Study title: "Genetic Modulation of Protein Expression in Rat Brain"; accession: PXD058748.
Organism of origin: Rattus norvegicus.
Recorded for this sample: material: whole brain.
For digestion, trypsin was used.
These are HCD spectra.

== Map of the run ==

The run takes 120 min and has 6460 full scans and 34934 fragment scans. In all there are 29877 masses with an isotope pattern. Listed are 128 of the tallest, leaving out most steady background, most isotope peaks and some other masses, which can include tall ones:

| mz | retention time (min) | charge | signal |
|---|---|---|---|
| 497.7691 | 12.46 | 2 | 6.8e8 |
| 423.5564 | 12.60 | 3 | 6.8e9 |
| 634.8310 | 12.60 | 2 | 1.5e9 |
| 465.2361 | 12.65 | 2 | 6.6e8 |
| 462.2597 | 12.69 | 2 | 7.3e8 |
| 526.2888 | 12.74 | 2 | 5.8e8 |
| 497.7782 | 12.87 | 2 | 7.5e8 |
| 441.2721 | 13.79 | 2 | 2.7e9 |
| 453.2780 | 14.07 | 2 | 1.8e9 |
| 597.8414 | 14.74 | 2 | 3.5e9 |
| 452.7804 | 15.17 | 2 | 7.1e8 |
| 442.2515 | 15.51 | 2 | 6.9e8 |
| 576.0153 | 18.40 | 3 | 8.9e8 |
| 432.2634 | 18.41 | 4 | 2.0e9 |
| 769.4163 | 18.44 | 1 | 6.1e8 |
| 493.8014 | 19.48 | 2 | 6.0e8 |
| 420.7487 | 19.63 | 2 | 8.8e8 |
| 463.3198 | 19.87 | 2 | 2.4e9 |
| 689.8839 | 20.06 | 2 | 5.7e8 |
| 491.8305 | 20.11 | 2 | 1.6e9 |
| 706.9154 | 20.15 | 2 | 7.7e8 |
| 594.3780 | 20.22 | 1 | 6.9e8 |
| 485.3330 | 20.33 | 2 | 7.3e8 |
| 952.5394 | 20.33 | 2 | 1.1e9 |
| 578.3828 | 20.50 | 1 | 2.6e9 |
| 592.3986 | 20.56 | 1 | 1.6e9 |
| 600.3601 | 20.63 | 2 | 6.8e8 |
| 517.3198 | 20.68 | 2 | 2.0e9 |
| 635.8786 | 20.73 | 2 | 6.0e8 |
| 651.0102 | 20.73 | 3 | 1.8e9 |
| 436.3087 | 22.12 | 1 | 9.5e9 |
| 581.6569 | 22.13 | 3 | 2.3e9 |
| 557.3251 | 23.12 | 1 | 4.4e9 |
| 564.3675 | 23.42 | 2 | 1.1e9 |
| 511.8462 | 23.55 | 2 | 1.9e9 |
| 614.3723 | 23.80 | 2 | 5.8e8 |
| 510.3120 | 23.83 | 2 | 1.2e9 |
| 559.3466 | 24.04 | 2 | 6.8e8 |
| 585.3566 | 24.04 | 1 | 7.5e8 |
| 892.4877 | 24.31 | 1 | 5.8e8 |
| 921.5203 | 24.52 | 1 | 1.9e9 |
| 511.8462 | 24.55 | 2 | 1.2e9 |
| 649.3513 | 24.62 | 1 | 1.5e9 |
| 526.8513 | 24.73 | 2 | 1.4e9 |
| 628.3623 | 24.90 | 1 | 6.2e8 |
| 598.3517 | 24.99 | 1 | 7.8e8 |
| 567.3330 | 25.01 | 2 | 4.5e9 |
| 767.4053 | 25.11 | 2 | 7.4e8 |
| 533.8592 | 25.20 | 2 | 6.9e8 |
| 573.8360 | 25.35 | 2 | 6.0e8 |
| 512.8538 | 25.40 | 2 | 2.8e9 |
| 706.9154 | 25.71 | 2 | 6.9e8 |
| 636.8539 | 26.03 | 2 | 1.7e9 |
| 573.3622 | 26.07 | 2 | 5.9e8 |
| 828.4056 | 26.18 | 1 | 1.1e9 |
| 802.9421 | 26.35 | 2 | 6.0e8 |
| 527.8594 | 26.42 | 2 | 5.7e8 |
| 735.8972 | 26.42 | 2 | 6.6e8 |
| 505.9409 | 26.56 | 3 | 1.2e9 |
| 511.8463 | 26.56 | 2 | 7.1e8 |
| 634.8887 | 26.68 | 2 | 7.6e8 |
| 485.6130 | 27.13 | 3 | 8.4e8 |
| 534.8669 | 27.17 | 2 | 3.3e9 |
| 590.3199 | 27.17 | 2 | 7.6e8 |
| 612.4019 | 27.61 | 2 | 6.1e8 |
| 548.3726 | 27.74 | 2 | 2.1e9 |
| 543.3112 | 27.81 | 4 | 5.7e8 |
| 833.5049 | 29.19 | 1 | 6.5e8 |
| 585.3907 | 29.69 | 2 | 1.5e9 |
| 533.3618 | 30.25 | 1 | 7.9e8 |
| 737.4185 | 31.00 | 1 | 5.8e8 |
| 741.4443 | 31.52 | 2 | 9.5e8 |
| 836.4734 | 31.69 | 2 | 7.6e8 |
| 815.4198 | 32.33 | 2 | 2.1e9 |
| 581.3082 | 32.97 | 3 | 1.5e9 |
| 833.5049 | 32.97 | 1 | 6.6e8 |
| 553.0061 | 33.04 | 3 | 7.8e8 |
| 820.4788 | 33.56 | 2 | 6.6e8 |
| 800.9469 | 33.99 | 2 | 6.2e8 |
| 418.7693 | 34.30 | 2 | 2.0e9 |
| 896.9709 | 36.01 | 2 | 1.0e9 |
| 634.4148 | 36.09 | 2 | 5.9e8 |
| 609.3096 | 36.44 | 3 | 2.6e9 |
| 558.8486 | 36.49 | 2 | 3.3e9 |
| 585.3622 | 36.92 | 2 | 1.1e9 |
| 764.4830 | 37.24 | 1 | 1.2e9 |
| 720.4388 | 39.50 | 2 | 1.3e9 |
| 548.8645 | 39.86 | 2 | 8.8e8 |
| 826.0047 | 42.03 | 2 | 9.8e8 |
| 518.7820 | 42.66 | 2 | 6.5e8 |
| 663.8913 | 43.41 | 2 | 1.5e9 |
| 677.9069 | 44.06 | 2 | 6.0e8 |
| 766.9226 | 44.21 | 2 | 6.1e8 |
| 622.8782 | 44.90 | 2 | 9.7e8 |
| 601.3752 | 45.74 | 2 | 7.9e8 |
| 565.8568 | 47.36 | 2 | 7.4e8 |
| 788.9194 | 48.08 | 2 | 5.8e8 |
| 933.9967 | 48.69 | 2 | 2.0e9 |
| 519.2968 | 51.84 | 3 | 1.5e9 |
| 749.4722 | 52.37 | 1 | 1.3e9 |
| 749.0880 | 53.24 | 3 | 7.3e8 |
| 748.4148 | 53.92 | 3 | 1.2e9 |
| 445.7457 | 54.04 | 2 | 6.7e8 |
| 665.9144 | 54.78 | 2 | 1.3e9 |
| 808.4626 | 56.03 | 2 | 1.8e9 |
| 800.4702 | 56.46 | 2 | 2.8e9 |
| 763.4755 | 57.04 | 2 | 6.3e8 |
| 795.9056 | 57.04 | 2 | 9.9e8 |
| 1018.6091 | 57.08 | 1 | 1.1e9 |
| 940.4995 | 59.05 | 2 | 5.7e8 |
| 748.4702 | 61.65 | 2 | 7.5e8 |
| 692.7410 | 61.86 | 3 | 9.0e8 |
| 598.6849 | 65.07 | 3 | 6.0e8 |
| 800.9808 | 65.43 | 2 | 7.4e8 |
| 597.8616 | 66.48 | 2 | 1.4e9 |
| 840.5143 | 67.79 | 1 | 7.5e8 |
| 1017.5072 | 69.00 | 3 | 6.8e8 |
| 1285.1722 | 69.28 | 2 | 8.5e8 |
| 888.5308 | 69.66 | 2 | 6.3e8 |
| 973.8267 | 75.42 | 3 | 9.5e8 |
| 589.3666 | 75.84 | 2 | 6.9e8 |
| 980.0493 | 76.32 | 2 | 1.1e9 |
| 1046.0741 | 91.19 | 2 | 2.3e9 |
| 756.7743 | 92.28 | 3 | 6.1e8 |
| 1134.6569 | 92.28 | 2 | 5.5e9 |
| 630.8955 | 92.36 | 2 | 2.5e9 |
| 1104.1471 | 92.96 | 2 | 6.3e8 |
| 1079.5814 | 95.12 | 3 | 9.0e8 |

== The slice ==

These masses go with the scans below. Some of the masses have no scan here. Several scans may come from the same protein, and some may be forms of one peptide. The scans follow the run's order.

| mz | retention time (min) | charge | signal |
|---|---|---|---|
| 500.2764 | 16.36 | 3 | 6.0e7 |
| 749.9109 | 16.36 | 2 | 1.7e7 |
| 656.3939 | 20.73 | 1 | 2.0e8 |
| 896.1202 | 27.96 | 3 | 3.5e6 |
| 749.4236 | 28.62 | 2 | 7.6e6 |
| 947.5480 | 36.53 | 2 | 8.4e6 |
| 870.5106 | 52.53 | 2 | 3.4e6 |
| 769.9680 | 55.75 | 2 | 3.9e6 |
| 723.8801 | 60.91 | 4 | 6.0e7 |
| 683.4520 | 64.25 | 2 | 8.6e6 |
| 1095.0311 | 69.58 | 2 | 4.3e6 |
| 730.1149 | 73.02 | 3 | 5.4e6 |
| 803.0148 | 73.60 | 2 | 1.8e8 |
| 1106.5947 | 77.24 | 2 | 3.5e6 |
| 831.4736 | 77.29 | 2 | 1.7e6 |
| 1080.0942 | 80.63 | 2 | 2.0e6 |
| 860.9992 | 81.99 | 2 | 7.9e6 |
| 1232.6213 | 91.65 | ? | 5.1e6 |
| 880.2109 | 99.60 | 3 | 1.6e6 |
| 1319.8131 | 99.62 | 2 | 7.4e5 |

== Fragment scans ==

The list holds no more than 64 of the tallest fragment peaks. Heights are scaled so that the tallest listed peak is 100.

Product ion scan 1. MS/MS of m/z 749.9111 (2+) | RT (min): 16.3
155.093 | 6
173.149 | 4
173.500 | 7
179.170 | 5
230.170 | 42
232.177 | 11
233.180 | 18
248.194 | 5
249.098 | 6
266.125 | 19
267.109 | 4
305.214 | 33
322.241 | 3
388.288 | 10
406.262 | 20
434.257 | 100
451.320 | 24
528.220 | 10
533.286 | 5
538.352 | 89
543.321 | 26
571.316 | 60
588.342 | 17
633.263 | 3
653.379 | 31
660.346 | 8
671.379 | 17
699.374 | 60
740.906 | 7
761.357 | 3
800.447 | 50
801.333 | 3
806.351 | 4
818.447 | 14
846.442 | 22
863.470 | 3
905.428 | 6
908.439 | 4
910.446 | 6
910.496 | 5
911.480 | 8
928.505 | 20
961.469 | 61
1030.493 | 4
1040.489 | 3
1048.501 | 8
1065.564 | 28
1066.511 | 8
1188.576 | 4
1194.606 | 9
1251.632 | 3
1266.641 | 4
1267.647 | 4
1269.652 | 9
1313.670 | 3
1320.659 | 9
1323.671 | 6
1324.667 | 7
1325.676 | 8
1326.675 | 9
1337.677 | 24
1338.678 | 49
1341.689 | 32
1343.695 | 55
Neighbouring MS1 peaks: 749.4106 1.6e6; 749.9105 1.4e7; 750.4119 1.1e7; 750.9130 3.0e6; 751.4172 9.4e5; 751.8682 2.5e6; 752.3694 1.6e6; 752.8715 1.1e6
Suggested sequence: [TMTpro]-EHQFDSK[TMTpro] [99%]
Interpreted peaks: 266.125 (internal HQ), 305.214 (whole tag), 406.262 (a1), 434.257 (b1), 451.320 (y1), 528.220 (internal HQFD), 533.286 (y6²⁺), 538.352 (y2), 543.321 (a2), 571.316 (b2), 653.379 (y3), 671.379 (a3), 699.374 (b3), 740.906 (precursor-H2O²⁺), 800.447 (y4), 818.447 (a4), 846.442 (b4), 910.496 (y5-H2O), 911.480 (y5-NH3), 928.505 (y5), 961.469 (b5), 1030.493 (b6-H2O), 1048.501 (b6), 1065.564 (y6)

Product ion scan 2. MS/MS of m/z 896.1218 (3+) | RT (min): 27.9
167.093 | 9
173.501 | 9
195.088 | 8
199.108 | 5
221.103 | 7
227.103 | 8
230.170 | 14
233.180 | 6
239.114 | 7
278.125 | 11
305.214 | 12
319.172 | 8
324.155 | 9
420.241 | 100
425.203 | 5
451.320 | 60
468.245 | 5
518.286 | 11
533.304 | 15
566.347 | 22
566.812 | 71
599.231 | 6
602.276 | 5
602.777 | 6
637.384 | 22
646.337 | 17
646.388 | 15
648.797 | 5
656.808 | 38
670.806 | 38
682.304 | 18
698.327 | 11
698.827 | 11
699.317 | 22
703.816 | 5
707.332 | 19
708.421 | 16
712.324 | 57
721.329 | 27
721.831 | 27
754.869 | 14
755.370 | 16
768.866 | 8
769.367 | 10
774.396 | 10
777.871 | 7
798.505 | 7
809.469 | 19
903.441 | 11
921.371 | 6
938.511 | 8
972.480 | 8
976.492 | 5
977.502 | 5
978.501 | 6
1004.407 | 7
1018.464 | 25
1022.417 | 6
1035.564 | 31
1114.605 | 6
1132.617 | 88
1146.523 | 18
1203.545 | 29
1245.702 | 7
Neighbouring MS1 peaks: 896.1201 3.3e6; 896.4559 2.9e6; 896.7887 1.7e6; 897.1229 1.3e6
Suggested sequence: [TMTpro]-DPEQEDQGHTLPPETAADK[TMTpro] [99%]
Interpreted peaks: 167.093 (internal GH-CO), 195.088 (internal GH), 199.108 (internal PE-CO), 221.103 (internal HT-H2O), 227.103 (internal PE), 239.114 (internal HT), 305.214 (whole tag), 324.155 (internal PPE), 420.241 (b1), 425.203 (internal PPET), 451.320 (y1), 518.286 (y7²⁺), 566.347 (y2), 566.812 (y8²⁺), 599.231 (internal PEQED), 637.384 (y3), 646.337 (b3), 670.806 (b9²⁺), 708.421 (y4), 712.324 (b10-H2O²⁺), 721.329 (b10²⁺), 721.831 (b10²⁺ isotope), 768.866 (b11-H2O²⁺), 769.367 (b11-H2O²⁺ isotope), 774.396 (b4), 777.871 (b11²⁺), 809.469 (y5), 903.441 (b5), 938.511 (y6), 1018.464 (b6), 1035.564 (y7), 1114.605 (y8-H2O), 1132.617 (y8), 1146.523 (b7), 1203.545 (b8), 1245.702 (y9)

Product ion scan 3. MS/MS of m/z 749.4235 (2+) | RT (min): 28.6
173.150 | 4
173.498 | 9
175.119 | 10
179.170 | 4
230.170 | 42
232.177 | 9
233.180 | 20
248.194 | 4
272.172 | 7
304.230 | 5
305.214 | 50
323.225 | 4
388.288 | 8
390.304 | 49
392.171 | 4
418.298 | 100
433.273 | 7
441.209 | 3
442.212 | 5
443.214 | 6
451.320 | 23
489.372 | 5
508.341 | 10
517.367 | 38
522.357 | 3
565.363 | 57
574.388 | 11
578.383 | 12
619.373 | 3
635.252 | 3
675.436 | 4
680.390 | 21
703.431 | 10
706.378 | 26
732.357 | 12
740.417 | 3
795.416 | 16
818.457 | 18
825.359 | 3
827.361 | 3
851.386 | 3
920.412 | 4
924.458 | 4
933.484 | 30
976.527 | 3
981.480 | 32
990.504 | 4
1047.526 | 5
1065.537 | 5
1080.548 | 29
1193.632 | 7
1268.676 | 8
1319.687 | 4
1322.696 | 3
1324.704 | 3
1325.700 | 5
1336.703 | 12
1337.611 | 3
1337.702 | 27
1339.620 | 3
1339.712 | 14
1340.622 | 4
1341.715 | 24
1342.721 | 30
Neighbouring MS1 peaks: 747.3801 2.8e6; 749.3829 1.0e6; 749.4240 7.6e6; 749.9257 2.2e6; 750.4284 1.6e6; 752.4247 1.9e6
Suggested sequence: [TMTpro]-IVGEDDGGK[TMTpro] [99%]
Interpreted peaks: 305.214 (whole tag), 390.304 (a1), 418.298 (b1), 451.320 (y1), 489.372 (a2), 508.341 (y2), 517.367 (b2), 565.363 (y3), 574.388 (b3), 675.436 (a4), 680.390 (y4), 703.431 (b4), 740.417 (precursor-H2O²⁺), 795.416 (y5), 818.457 (b5), 924.458 (y6), 933.484 (b6), 981.480 (y7), 990.504 (b7), 1047.526 (b8), 1080.548 (y8)

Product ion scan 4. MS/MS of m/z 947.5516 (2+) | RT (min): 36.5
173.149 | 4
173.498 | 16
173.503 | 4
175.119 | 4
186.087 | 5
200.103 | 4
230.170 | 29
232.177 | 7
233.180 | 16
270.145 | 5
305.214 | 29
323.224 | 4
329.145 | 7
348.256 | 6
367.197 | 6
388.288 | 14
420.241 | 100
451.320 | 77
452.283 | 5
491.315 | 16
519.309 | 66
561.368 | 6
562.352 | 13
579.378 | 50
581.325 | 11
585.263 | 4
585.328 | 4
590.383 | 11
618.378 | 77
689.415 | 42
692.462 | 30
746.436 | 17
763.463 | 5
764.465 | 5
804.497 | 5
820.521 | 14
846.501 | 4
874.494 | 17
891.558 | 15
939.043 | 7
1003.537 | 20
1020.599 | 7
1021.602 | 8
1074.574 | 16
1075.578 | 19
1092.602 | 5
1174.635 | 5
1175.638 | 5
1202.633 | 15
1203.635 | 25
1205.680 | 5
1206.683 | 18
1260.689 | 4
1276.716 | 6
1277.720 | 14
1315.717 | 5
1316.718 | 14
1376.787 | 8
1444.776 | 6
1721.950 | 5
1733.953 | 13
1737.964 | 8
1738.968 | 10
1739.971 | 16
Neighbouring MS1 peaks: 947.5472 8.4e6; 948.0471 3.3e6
Suggested sequence: [TMTpro]-DVVAGQEAQIQK[TMTpro] [99%]
Interpreted peaks: 186.087 (internal GQ), 200.103 (internal AQ), 305.214 (whole tag), 329.145 (internal QEA), 420.241 (b1), 451.320 (y1), 491.315 (a2), 519.309 (b2), 561.368 (y2-H2O), 562.352 (y2-NH3), 579.378 (y2), 590.383 (a3), 618.378 (b3), 689.415 (b4), 692.462 (y3), 746.436 (b5), 820.521 (y4), 846.501 (a6), 874.494 (b6), 891.558 (y5), 939.043 (precursor-NH3²⁺), 1003.537 (b7), 1020.599 (y6), 1021.602 (y6 isotope), 1074.574 (b8), 1075.578 (b8 isotope), 1174.635 (a9), 1175.638 (a9 isotope), 1202.633 (b9), 1205.680 (y8), 1276.716 (y9), 1315.717 (b10)

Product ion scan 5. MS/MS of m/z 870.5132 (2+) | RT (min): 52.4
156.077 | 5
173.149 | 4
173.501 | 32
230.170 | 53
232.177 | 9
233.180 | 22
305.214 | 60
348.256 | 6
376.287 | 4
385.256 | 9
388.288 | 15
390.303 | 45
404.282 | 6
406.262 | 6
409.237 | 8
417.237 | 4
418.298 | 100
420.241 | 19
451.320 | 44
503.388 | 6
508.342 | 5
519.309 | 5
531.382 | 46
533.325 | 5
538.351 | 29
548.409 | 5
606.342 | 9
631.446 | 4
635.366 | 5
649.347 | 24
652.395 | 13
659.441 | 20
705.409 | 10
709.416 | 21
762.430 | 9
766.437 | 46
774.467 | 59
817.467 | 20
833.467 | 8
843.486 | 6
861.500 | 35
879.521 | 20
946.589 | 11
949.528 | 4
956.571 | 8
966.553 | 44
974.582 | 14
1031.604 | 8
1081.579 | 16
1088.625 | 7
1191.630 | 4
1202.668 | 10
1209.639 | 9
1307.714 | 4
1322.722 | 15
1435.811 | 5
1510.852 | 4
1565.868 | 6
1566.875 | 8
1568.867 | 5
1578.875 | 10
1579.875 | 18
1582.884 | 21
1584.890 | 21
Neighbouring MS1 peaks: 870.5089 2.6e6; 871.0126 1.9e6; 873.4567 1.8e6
Suggested sequence: [TMTpro]-LLQDSLGGNSK[TMTpro] [99%]
Interpreted peaks: 305.214 (whole tag), 390.303 (a1), 418.298 (b1), 451.320 (y1), 503.388 (a2), 531.382 (b2), 538.351 (y2), 631.446 (a3), 635.366 (y3-NH3), 652.395 (y3), 659.441 (b3), 709.416 (y4), 766.437 (y5), 774.467 (b4), 843.486 (b5-H2O), 861.500 (b5), 879.521 (y6), 946.589 (a6), 949.528 (y7-NH3), 956.571 (b6-H2O), 966.553 (y7), 974.582 (b6), 1031.604 (b7), 1081.579 (y8), 1088.625 (b8), 1191.630 (y9-H2O), 1202.668 (b9), 1209.639 (y9), 1322.722 (y10)

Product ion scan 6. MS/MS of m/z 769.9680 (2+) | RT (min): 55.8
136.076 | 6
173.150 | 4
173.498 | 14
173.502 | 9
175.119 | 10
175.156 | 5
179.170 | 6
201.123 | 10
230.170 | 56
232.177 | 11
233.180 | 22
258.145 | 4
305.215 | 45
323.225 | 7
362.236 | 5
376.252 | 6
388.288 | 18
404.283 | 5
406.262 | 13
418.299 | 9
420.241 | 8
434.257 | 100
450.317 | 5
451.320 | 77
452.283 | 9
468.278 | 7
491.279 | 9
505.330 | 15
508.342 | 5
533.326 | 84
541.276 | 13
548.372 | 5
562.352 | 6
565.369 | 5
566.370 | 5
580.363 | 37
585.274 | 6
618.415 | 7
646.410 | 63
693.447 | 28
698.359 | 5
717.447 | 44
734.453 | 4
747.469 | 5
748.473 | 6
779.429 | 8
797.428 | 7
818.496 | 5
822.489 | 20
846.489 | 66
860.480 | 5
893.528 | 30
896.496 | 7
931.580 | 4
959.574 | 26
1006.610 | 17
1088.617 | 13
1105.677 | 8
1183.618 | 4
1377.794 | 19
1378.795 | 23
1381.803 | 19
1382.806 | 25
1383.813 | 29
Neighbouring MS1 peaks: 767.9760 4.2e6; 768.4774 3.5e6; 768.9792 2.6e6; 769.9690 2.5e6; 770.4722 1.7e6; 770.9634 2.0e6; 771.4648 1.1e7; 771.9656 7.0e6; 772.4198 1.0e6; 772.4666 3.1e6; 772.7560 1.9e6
Suggested sequence: [TMTpro]-EVIAEIEK[TMTpro] [99%]
Interpreted peaks: 305.215 (whole tag), 406.262 (a1), 434.257 (b1), 451.320 (y1), 505.330 (a2), 533.326 (b2), 562.352 (y2-H2O), 580.363 (y2), 618.415 (a3), 646.410 (b3), 693.447 (y3), 717.447 (b4), 818.496 (a5), 822.489 (y4), 846.489 (b5), 893.528 (y5), 931.580 (a6), 959.574 (b6), 1006.610 (y6), 1088.617 (b7), 1105.677 (y7)

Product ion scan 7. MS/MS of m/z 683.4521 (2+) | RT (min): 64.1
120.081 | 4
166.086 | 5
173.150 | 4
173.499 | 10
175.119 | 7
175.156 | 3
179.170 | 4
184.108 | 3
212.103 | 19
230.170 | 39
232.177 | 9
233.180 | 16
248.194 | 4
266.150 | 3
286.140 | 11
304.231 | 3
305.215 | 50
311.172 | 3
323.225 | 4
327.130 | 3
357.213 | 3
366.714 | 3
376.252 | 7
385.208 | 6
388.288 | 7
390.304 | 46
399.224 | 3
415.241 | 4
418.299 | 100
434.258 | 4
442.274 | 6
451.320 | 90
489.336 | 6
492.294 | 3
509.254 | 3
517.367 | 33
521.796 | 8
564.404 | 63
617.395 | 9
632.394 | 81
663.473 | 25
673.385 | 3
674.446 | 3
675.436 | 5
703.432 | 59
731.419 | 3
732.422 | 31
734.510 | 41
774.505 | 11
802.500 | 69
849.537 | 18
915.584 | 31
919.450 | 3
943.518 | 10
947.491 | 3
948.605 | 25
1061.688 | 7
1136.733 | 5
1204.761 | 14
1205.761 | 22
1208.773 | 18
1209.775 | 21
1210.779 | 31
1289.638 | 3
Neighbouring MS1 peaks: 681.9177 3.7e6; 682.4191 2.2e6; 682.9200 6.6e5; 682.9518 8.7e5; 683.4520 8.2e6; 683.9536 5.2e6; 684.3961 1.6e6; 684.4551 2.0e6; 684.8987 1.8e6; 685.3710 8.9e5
Suggested sequence: [TMTpro]-IVDAVIK[TMTpro] [90%]
Interpreted peaks: 286.140 (internal VDA), 305.215 (whole tag), 385.208 (internal VDAV), 390.304 (a1), 399.224 (internal DAVI), 418.299 (b1), 451.320 (y1), 517.367 (b2), 564.404 (y2), 632.394 (b3), 663.473 (y3), 674.446 (precursor-H2O²⁺), 675.436 (a4), 703.432 (b4), 734.510 (y4), 774.505 (a5), 802.500 (b5), 849.537 (y5), 915.584 (b6), 948.605 (y6)

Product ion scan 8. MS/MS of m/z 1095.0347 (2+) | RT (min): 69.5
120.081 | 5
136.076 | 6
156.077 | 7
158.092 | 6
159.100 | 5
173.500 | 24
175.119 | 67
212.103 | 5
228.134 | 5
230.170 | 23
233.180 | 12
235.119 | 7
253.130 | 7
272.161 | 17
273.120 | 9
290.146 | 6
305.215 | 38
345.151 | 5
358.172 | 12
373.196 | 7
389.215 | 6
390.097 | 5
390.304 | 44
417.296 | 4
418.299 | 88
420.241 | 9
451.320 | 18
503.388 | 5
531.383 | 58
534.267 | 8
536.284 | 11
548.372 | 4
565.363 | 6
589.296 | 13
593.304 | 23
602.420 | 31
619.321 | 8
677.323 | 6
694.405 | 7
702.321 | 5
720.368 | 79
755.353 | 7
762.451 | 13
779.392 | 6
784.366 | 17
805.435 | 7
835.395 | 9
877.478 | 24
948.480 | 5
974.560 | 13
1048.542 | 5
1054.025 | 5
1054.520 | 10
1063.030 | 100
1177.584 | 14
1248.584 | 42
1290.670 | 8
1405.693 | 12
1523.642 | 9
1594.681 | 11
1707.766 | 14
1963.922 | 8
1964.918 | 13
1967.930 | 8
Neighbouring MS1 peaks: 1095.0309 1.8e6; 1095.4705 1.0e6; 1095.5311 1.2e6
Suggested sequence: [TMTpro]-LLAC[Carbamidomethyl]DGNEIDTM[Oxidation]FVDR [99%]
Interpreted peaks: 120.081 (immonium F), 158.092 (y1-NH3), 175.119 (y1), 273.120 (y2-NH3), 290.146 (y2), 305.215 (whole tag), 389.215 (y3), 390.304 (a1), 418.299 (b1), 503.388 (a2), 531.383 (b2), 536.284 (y4), 602.420 (b3), 619.321 (y5-CH4SO), 720.368 (y6-CH4SO), 762.451 (b4), 784.366 (y6), 835.395 (y7-CH4SO), 877.478 (b5), 948.480 (y8-CH4SO), 1048.542 (b7), 1063.030 (precursor-CH4SO²⁺), 1177.584 (b8), 1248.584 (y11-CH4SO), 1290.670 (b9), 1405.693 (b10), 1523.642 (y13-CH4SO), 1594.681 (y14-CH4SO), 1707.766 (y15-CH4SO)

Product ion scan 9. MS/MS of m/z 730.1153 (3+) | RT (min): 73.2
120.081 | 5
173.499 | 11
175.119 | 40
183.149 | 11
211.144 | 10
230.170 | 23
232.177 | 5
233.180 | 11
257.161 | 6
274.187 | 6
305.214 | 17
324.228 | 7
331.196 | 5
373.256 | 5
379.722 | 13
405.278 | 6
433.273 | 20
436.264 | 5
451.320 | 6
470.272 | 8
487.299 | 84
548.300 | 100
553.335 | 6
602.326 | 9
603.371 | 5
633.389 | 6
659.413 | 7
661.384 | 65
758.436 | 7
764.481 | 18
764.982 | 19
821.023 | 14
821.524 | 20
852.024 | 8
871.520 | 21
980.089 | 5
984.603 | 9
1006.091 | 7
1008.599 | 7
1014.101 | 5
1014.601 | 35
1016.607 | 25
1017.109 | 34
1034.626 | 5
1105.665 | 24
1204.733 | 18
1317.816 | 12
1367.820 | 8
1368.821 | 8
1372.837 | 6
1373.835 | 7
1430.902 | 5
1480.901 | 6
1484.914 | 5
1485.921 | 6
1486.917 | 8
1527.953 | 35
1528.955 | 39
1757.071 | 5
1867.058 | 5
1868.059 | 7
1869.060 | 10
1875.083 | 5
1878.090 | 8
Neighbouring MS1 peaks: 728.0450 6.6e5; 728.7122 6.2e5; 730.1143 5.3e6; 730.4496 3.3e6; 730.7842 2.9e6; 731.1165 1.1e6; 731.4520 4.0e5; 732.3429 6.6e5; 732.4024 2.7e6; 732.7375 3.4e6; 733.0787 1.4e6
Suggested sequence: [TMTpro]-QDLPILVAK[TMTpro]DNVVR [99%]
Interpreted peaks: 175.119 (y1), 183.149 (internal LP-CO), 211.144 (internal LP), 257.161 (y2-NH3), 274.187 (y2), 305.214 (whole tag), 324.228 (internal LPI), 373.256 (y3), 405.278 (a1), 433.273 (b1), 470.272 (y4-NH3), 487.299 (y4), 548.300 (b2), 553.335 (y7²⁺), 602.326 (y5), 633.389 (a3), 659.413 (y9²⁺), 661.384 (b3), 758.436 (b4), 764.481 (y11²⁺), 764.982 (y11²⁺ isotope), 821.023 (y12²⁺), 821.524 (y12²⁺ isotope), 871.520 (b5), 984.603 (b6), 1034.626 (y6), 1105.665 (y7), 1204.733 (y8), 1317.816 (y9), 1430.902 (y10), 1527.953 (y11), 1528.955 (y11 isotope)

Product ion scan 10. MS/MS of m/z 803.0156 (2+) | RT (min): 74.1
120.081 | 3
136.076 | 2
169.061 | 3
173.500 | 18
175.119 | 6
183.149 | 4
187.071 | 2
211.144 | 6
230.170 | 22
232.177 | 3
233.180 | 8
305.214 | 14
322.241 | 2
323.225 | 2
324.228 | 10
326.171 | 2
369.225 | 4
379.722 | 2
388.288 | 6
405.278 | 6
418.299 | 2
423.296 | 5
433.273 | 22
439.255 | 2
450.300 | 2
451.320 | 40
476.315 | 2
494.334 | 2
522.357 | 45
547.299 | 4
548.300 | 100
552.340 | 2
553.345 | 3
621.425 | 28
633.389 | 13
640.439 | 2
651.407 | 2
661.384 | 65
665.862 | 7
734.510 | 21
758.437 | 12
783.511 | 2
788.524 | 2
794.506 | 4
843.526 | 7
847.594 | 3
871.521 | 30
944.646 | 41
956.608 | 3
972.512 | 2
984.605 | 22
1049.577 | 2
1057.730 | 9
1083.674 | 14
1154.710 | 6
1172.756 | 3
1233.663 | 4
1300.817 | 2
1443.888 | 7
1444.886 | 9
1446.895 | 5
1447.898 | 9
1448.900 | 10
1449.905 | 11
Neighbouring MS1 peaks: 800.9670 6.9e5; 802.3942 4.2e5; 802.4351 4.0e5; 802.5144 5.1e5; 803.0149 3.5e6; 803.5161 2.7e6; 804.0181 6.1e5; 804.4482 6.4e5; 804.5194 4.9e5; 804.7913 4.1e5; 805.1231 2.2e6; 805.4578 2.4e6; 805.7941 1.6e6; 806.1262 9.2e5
Against scan 9, this peptide measures about 583.31 Da lighter. The peaks in common include that scan's b1, b2, b3, b4, b5 and b6. Shifted by that mass: scan 9's y6 to 451.320 (y1 here), y7 to 522.357 (y2 here), y8 to 621.425 (y3 here), y9 to 734.510 (y4 here), y10 to 847.594 (y5 here).
Suggested sequence: [TMTpro]-QDLPILVAK[TMTpro] [99%]
Interpreted peaks: 183.149 (internal LP-CO), 211.144 (internal LP), 305.214 (whole tag), 324.228 (internal LPI), 326.171 (internal DLP), 405.278 (a1), 423.296 (internal PILV), 433.273 (b1), 439.255 (internal DLPI), 451.320 (y1), 494.334 (internal PILVA), 522.357 (y2), 548.300 (b2), 621.425 (y3), 633.389 (a3), 661.384 (b3), 734.510 (y4), 758.437 (b4), 794.506 (precursor-NH3²⁺), 843.526 (a5), 847.594 (y5), 871.521 (b5), 944.646 (y6), 956.608 (a6), 984.605 (b6), 1057.730 (y7), 1083.674 (b7), 1154.710 (b8), 1172.756 (y8)

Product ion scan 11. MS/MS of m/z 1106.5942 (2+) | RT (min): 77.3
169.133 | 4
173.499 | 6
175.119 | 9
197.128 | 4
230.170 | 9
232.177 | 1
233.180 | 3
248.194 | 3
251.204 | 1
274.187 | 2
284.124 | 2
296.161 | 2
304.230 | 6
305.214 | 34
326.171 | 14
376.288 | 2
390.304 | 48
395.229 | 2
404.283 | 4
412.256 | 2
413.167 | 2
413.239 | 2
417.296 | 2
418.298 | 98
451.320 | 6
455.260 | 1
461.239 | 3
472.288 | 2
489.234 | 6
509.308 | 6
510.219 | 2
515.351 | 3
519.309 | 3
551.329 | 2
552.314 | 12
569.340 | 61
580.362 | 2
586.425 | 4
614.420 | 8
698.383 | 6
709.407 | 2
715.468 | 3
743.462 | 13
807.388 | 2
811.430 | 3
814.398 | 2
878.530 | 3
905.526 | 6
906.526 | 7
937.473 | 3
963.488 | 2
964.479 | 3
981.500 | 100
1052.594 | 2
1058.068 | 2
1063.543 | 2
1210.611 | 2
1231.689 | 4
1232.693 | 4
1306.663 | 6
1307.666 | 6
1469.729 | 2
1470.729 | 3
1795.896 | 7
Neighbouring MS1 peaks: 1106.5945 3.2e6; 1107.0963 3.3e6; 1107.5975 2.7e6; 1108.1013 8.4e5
Suggested sequence: [TMTpro]-LPVEYPLDPGEEPPTVR [99%]
Interpreted peaks: 169.133 (internal PV-CO), 175.119 (y1), 197.128 (internal PV), 274.187 (y2), 284.124 (internal PGE), 296.161 (internal PPT), 305.214 (whole tag), 326.171 (internal PVE), 390.304 (a1), 395.229 (internal PPTV), 413.167 (internal PGEE), 418.298 (b1), 455.260 (y4-NH3), 472.288 (y4), 489.234 (internal PVEY), 510.219 (internal PGEEP), 515.351 (b2), 551.329 (y5-H2O), 552.314 (y5-NH3), 569.340 (y5), 586.425 (a3), 614.420 (b3), 698.383 (y6), 715.468 (a4), 743.462 (b4), 878.530 (a5), 906.526 (b5), 963.488 (y9-H2O), 964.479 (y9-NH3), 981.500 (y9), 1231.689 (b8), 1232.693 (b8 isotope), 1306.663 (y12), 1307.666 (y12 isotope), 1469.729 (y13), 1470.729 (y13 isotope)

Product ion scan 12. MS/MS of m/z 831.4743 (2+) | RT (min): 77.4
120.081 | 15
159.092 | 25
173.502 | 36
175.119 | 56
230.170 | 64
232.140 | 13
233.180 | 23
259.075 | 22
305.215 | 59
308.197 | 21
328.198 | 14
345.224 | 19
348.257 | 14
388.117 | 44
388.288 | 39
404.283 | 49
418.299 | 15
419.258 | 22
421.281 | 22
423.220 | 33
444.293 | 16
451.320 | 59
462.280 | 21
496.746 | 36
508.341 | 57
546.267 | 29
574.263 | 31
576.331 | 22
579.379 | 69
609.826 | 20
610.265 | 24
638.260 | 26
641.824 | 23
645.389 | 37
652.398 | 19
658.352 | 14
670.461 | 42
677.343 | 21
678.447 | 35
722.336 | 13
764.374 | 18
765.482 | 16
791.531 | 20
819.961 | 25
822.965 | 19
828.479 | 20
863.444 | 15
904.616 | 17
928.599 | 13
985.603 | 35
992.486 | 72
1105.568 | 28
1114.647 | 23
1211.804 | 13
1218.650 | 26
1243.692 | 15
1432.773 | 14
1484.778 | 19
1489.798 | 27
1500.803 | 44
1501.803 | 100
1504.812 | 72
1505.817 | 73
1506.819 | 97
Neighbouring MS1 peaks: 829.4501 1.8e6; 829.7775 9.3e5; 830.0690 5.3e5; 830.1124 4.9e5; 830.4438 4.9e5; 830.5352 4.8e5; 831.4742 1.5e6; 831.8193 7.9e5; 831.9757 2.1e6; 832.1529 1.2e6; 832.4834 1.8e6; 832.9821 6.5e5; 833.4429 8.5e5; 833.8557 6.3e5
Suggested sequence: [TMTpro]-NEESVELLVLGR [99%]
Interpreted peaks: 175.119 (y1), 232.140 (y2), 305.215 (whole tag), 328.198 (y3-NH3), 345.224 (y3), 419.258 (b1), 444.293 (y4), 670.461 (y6), 677.343 (b3), 764.374 (b4), 822.965 (precursor-NH3²⁺), 863.444 (b5), 985.603 (y9), 992.486 (b6), 1105.568 (b7), 1114.647 (y10), 1218.650 (b8), 1243.692 (y11)

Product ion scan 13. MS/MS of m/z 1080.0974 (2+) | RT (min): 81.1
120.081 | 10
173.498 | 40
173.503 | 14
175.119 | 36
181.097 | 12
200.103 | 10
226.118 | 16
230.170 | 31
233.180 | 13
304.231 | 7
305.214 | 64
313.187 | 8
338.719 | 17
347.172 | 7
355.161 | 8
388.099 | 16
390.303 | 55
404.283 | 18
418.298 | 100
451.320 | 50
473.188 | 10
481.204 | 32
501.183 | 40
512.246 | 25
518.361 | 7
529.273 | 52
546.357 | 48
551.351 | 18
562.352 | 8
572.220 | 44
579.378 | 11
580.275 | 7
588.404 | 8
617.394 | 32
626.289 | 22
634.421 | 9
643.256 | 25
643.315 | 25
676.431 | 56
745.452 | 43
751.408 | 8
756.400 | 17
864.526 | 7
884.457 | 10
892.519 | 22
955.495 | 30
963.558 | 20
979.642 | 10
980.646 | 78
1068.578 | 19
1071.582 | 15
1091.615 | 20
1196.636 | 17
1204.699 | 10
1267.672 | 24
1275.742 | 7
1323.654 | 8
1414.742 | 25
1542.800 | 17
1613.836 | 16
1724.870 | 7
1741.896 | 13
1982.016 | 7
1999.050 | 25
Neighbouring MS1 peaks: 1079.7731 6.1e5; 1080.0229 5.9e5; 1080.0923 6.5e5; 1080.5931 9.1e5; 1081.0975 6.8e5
Suggested sequence: [TMTpro]-IQAQFAQLAQLNPQER [99%]
Interpreted peaks: 120.081 (immonium F), 175.119 (y1), 200.103 (internal QA), 226.118 (internal PQ), 305.214 (whole tag), 313.187 (internal AQL), 347.172 (internal AQF), 355.161 (internal PQE), 390.303 (a1), 418.298 (b1), 512.246 (y4-NH3), 518.361 (a2), 529.273 (y4), 546.357 (b2), 617.394 (b3), 626.289 (y5-NH3), 643.315 (y5), 745.452 (b4), 756.400 (y6), 864.526 (a5), 884.457 (y7), 892.519 (b5), 955.495 (y8), 963.558 (b6), 1068.578 (y9), 1071.582 (precursor-NH3²⁺), 1091.615 (b7), 1196.636 (y10), 1204.699 (b8), 1267.672 (y11), 1275.742 (b9), 1414.742 (y12), 1542.800 (y13), 1613.836 (y14), 1724.870 (y15-NH3), 1741.896 (y15)

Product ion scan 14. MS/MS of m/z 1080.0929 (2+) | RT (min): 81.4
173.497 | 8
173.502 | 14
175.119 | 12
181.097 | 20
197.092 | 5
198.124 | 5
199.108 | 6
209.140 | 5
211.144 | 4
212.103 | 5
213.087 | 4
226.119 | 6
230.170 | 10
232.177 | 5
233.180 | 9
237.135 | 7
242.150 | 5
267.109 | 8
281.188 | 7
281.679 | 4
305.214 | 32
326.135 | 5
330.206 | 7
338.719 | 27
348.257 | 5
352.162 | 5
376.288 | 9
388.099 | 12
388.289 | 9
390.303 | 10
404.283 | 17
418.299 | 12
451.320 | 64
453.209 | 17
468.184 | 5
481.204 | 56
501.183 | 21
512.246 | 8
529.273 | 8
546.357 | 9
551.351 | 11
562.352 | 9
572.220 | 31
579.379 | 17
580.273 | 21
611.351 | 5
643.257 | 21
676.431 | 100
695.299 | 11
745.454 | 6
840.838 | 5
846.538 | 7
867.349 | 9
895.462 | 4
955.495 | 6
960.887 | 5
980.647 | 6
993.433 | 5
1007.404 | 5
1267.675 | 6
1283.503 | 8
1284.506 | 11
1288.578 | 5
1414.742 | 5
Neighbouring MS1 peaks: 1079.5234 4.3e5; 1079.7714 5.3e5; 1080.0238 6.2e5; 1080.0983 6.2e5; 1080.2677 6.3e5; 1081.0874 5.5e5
The same precursor as scan 13 and at about the same time. The peaks in common include that scan's b1, b2, b4, y1, y4, y8, y11 and y12.
Suggested sequence: [TMTpro]-IQAQFAQLAQLNPQER [90%]
Interpreted peaks: 175.119 (y1), 305.214 (whole tag), 390.303 (a1), 418.299 (b1), 512.246 (y4-NH3), 529.273 (y4), 546.357 (b2), 745.454 (b4), 955.495 (y8), 1267.675 (y11), 1414.742 (y12)

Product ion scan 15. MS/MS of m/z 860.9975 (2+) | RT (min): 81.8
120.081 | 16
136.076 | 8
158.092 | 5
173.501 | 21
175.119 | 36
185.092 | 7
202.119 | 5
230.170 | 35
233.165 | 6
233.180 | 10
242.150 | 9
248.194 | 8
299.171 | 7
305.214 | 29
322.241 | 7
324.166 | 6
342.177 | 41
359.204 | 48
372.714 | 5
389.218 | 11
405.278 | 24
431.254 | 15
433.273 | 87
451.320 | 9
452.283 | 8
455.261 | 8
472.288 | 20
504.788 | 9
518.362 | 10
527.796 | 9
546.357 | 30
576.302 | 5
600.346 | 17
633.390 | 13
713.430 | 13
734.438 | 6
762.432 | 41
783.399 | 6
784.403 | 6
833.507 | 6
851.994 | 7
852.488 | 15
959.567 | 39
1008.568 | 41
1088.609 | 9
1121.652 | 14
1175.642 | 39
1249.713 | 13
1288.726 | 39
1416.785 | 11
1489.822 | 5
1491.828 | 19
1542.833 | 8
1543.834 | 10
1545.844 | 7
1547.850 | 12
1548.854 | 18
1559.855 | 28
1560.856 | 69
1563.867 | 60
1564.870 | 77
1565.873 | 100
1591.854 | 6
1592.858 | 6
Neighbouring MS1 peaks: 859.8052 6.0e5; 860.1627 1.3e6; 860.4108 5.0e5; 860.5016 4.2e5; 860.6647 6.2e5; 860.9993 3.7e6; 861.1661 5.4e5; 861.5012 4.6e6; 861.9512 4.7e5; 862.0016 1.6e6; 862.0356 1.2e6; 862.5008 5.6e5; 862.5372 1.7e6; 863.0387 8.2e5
Suggested sequence: [TMTpro]-QLSEVFIQLPSR [99%]
Interpreted peaks: 120.081 (immonium F), 158.092 (y1-NH3), 175.119 (y1), 185.092 (internal PS), 242.150 (internal IQ), 305.214 (whole tag), 342.177 (y3-NH3), 359.204 (y3), 389.218 (internal FIQ), 405.278 (a1), 433.273 (b1), 455.261 (y4-NH3), 472.288 (y4), 518.362 (a2), 546.357 (b2), 600.346 (y5), 633.390 (b3), 713.430 (y6), 734.438 (a4), 762.432 (b4), 851.994 (precursor-H2O²⁺), 852.488 (precursor-NH3²⁺), 959.567 (y8), 1008.568 (b6), 1088.609 (y9), 1121.652 (b7), 1175.642 (y10), 1249.713 (b8), 1288.726 (y11)

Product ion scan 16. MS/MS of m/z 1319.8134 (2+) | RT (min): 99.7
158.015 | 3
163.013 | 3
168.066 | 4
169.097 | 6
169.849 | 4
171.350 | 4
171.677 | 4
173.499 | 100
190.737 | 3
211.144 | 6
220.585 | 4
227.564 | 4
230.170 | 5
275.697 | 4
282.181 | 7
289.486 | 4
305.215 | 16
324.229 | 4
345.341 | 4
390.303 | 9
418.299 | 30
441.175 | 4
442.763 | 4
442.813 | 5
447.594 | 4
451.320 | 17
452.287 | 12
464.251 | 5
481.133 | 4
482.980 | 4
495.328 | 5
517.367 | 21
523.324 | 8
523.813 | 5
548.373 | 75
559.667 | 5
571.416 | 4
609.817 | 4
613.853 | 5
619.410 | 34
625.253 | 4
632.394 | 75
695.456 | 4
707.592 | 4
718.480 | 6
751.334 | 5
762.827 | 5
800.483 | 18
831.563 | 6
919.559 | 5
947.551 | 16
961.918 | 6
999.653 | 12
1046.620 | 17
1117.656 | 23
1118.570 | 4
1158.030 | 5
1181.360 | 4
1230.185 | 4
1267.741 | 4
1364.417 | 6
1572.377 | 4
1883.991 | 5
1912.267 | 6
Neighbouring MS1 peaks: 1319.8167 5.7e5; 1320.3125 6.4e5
Suggested sequence: [TMTpro]-LVDPAFVAPLLQAPALVAPK[TMTpro] [99%]
Interpreted peaks: 169.097 (internal PA), 211.144 (internal PL), 282.181 (internal APL), 305.215 (whole tag), 324.229 (internal PLL), 390.303 (a1), 418.299 (b1), 451.320 (y1), 452.287 (internal PLLQ), 517.367 (b2), 523.324 (internal PLLQA), 548.373 (y2), 619.410 (y3), 632.394 (b3), 718.480 (y4), 800.483 (b5), 831.563 (y5), 919.559 (a6), 947.551 (b6), 999.653 (y7), 1046.620 (b7), 1117.656 (b8)

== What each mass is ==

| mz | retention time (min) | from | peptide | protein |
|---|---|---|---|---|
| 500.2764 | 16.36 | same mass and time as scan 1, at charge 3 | [TMTpro]-EHQFDSK[TMTpro] | Ank3 |
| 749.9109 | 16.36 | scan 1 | [TMTpro]-EHQFDSK[TMTpro] | Ank3 |
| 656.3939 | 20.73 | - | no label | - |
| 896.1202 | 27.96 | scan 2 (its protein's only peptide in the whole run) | [TMTpro]-DPEQEDQGHTLPPETAADK[TMTpro] | Clmn (rests on one peptide) |
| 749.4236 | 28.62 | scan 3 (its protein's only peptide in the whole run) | [TMTpro]-IVGEDDGGK[TMTpro] | Fam221a (rests on one peptide) |
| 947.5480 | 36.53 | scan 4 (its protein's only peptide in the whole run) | [TMTpro]-DVVAGQEAQIQK[TMTpro] | Golga1 (rests on one peptide) |
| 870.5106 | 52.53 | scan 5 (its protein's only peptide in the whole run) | [TMTpro]-LLQDSLGGNSK[TMTpro] | Kif3a (rests on one peptide) |
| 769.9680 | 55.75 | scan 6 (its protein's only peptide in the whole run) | [TMTpro]-EVIAEIEK[TMTpro] | Rif1 (rests on one peptide) |
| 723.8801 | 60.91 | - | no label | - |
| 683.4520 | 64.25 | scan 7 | [TMTpro]-IVDAVIK[TMTpro] | Smarca4 |
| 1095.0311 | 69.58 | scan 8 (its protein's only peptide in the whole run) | [TMTpro]-LLAC[Carbamidomethyl]DGNEIDTM[Oxidation]FVDR | Abhd16a (rests on one peptide) |
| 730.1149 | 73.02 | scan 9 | [TMTpro]-QDLPILVAK[TMTpro]DNVVR | Ncan |
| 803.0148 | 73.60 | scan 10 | [TMTpro]-QDLPILVAK[TMTpro] | Ncan |
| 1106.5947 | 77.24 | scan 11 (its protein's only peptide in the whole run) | [TMTpro]-LPVEYPLDPGEEPPTVR | Frmd4a (rests on one peptide) |
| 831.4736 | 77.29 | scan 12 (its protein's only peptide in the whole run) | [TMTpro]-NEESVELLVLGR | Ildr2 (rests on one peptide) |
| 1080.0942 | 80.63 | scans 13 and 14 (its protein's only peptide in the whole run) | [TMTpro]-IQAQFAQLAQLNPQER | Stat5b (rests on one peptide) |
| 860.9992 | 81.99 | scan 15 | [TMTpro]-QLSEVFIQLPSR | Smarca4 |
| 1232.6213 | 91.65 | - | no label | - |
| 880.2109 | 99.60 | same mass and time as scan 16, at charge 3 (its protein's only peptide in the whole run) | [TMTpro]-LVDPAFVAPLLQAPALVAPK[TMTpro] | Cyp4f5 (rests on one peptide) |
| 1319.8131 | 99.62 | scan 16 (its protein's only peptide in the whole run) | [TMTpro]-LVDPAFVAPLLQAPALVAPK[TMTpro] | Cyp4f5 (rests on one peptide) |

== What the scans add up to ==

- Scans 7 and 15: 2 peptides of SWI/SNF-related matrix-associated actin-dependent regulator of chromatin subfamily A member 4 (Smarca4, Q8K1P7). These scans cover residues 1432-1438 and 1446-1457 of its 1613 residues.
- Scans 9 and 10: 2 peptides of Neurocan core protein (Ncan, P55067). These scans cover residues 88-101 of its 1257 residues.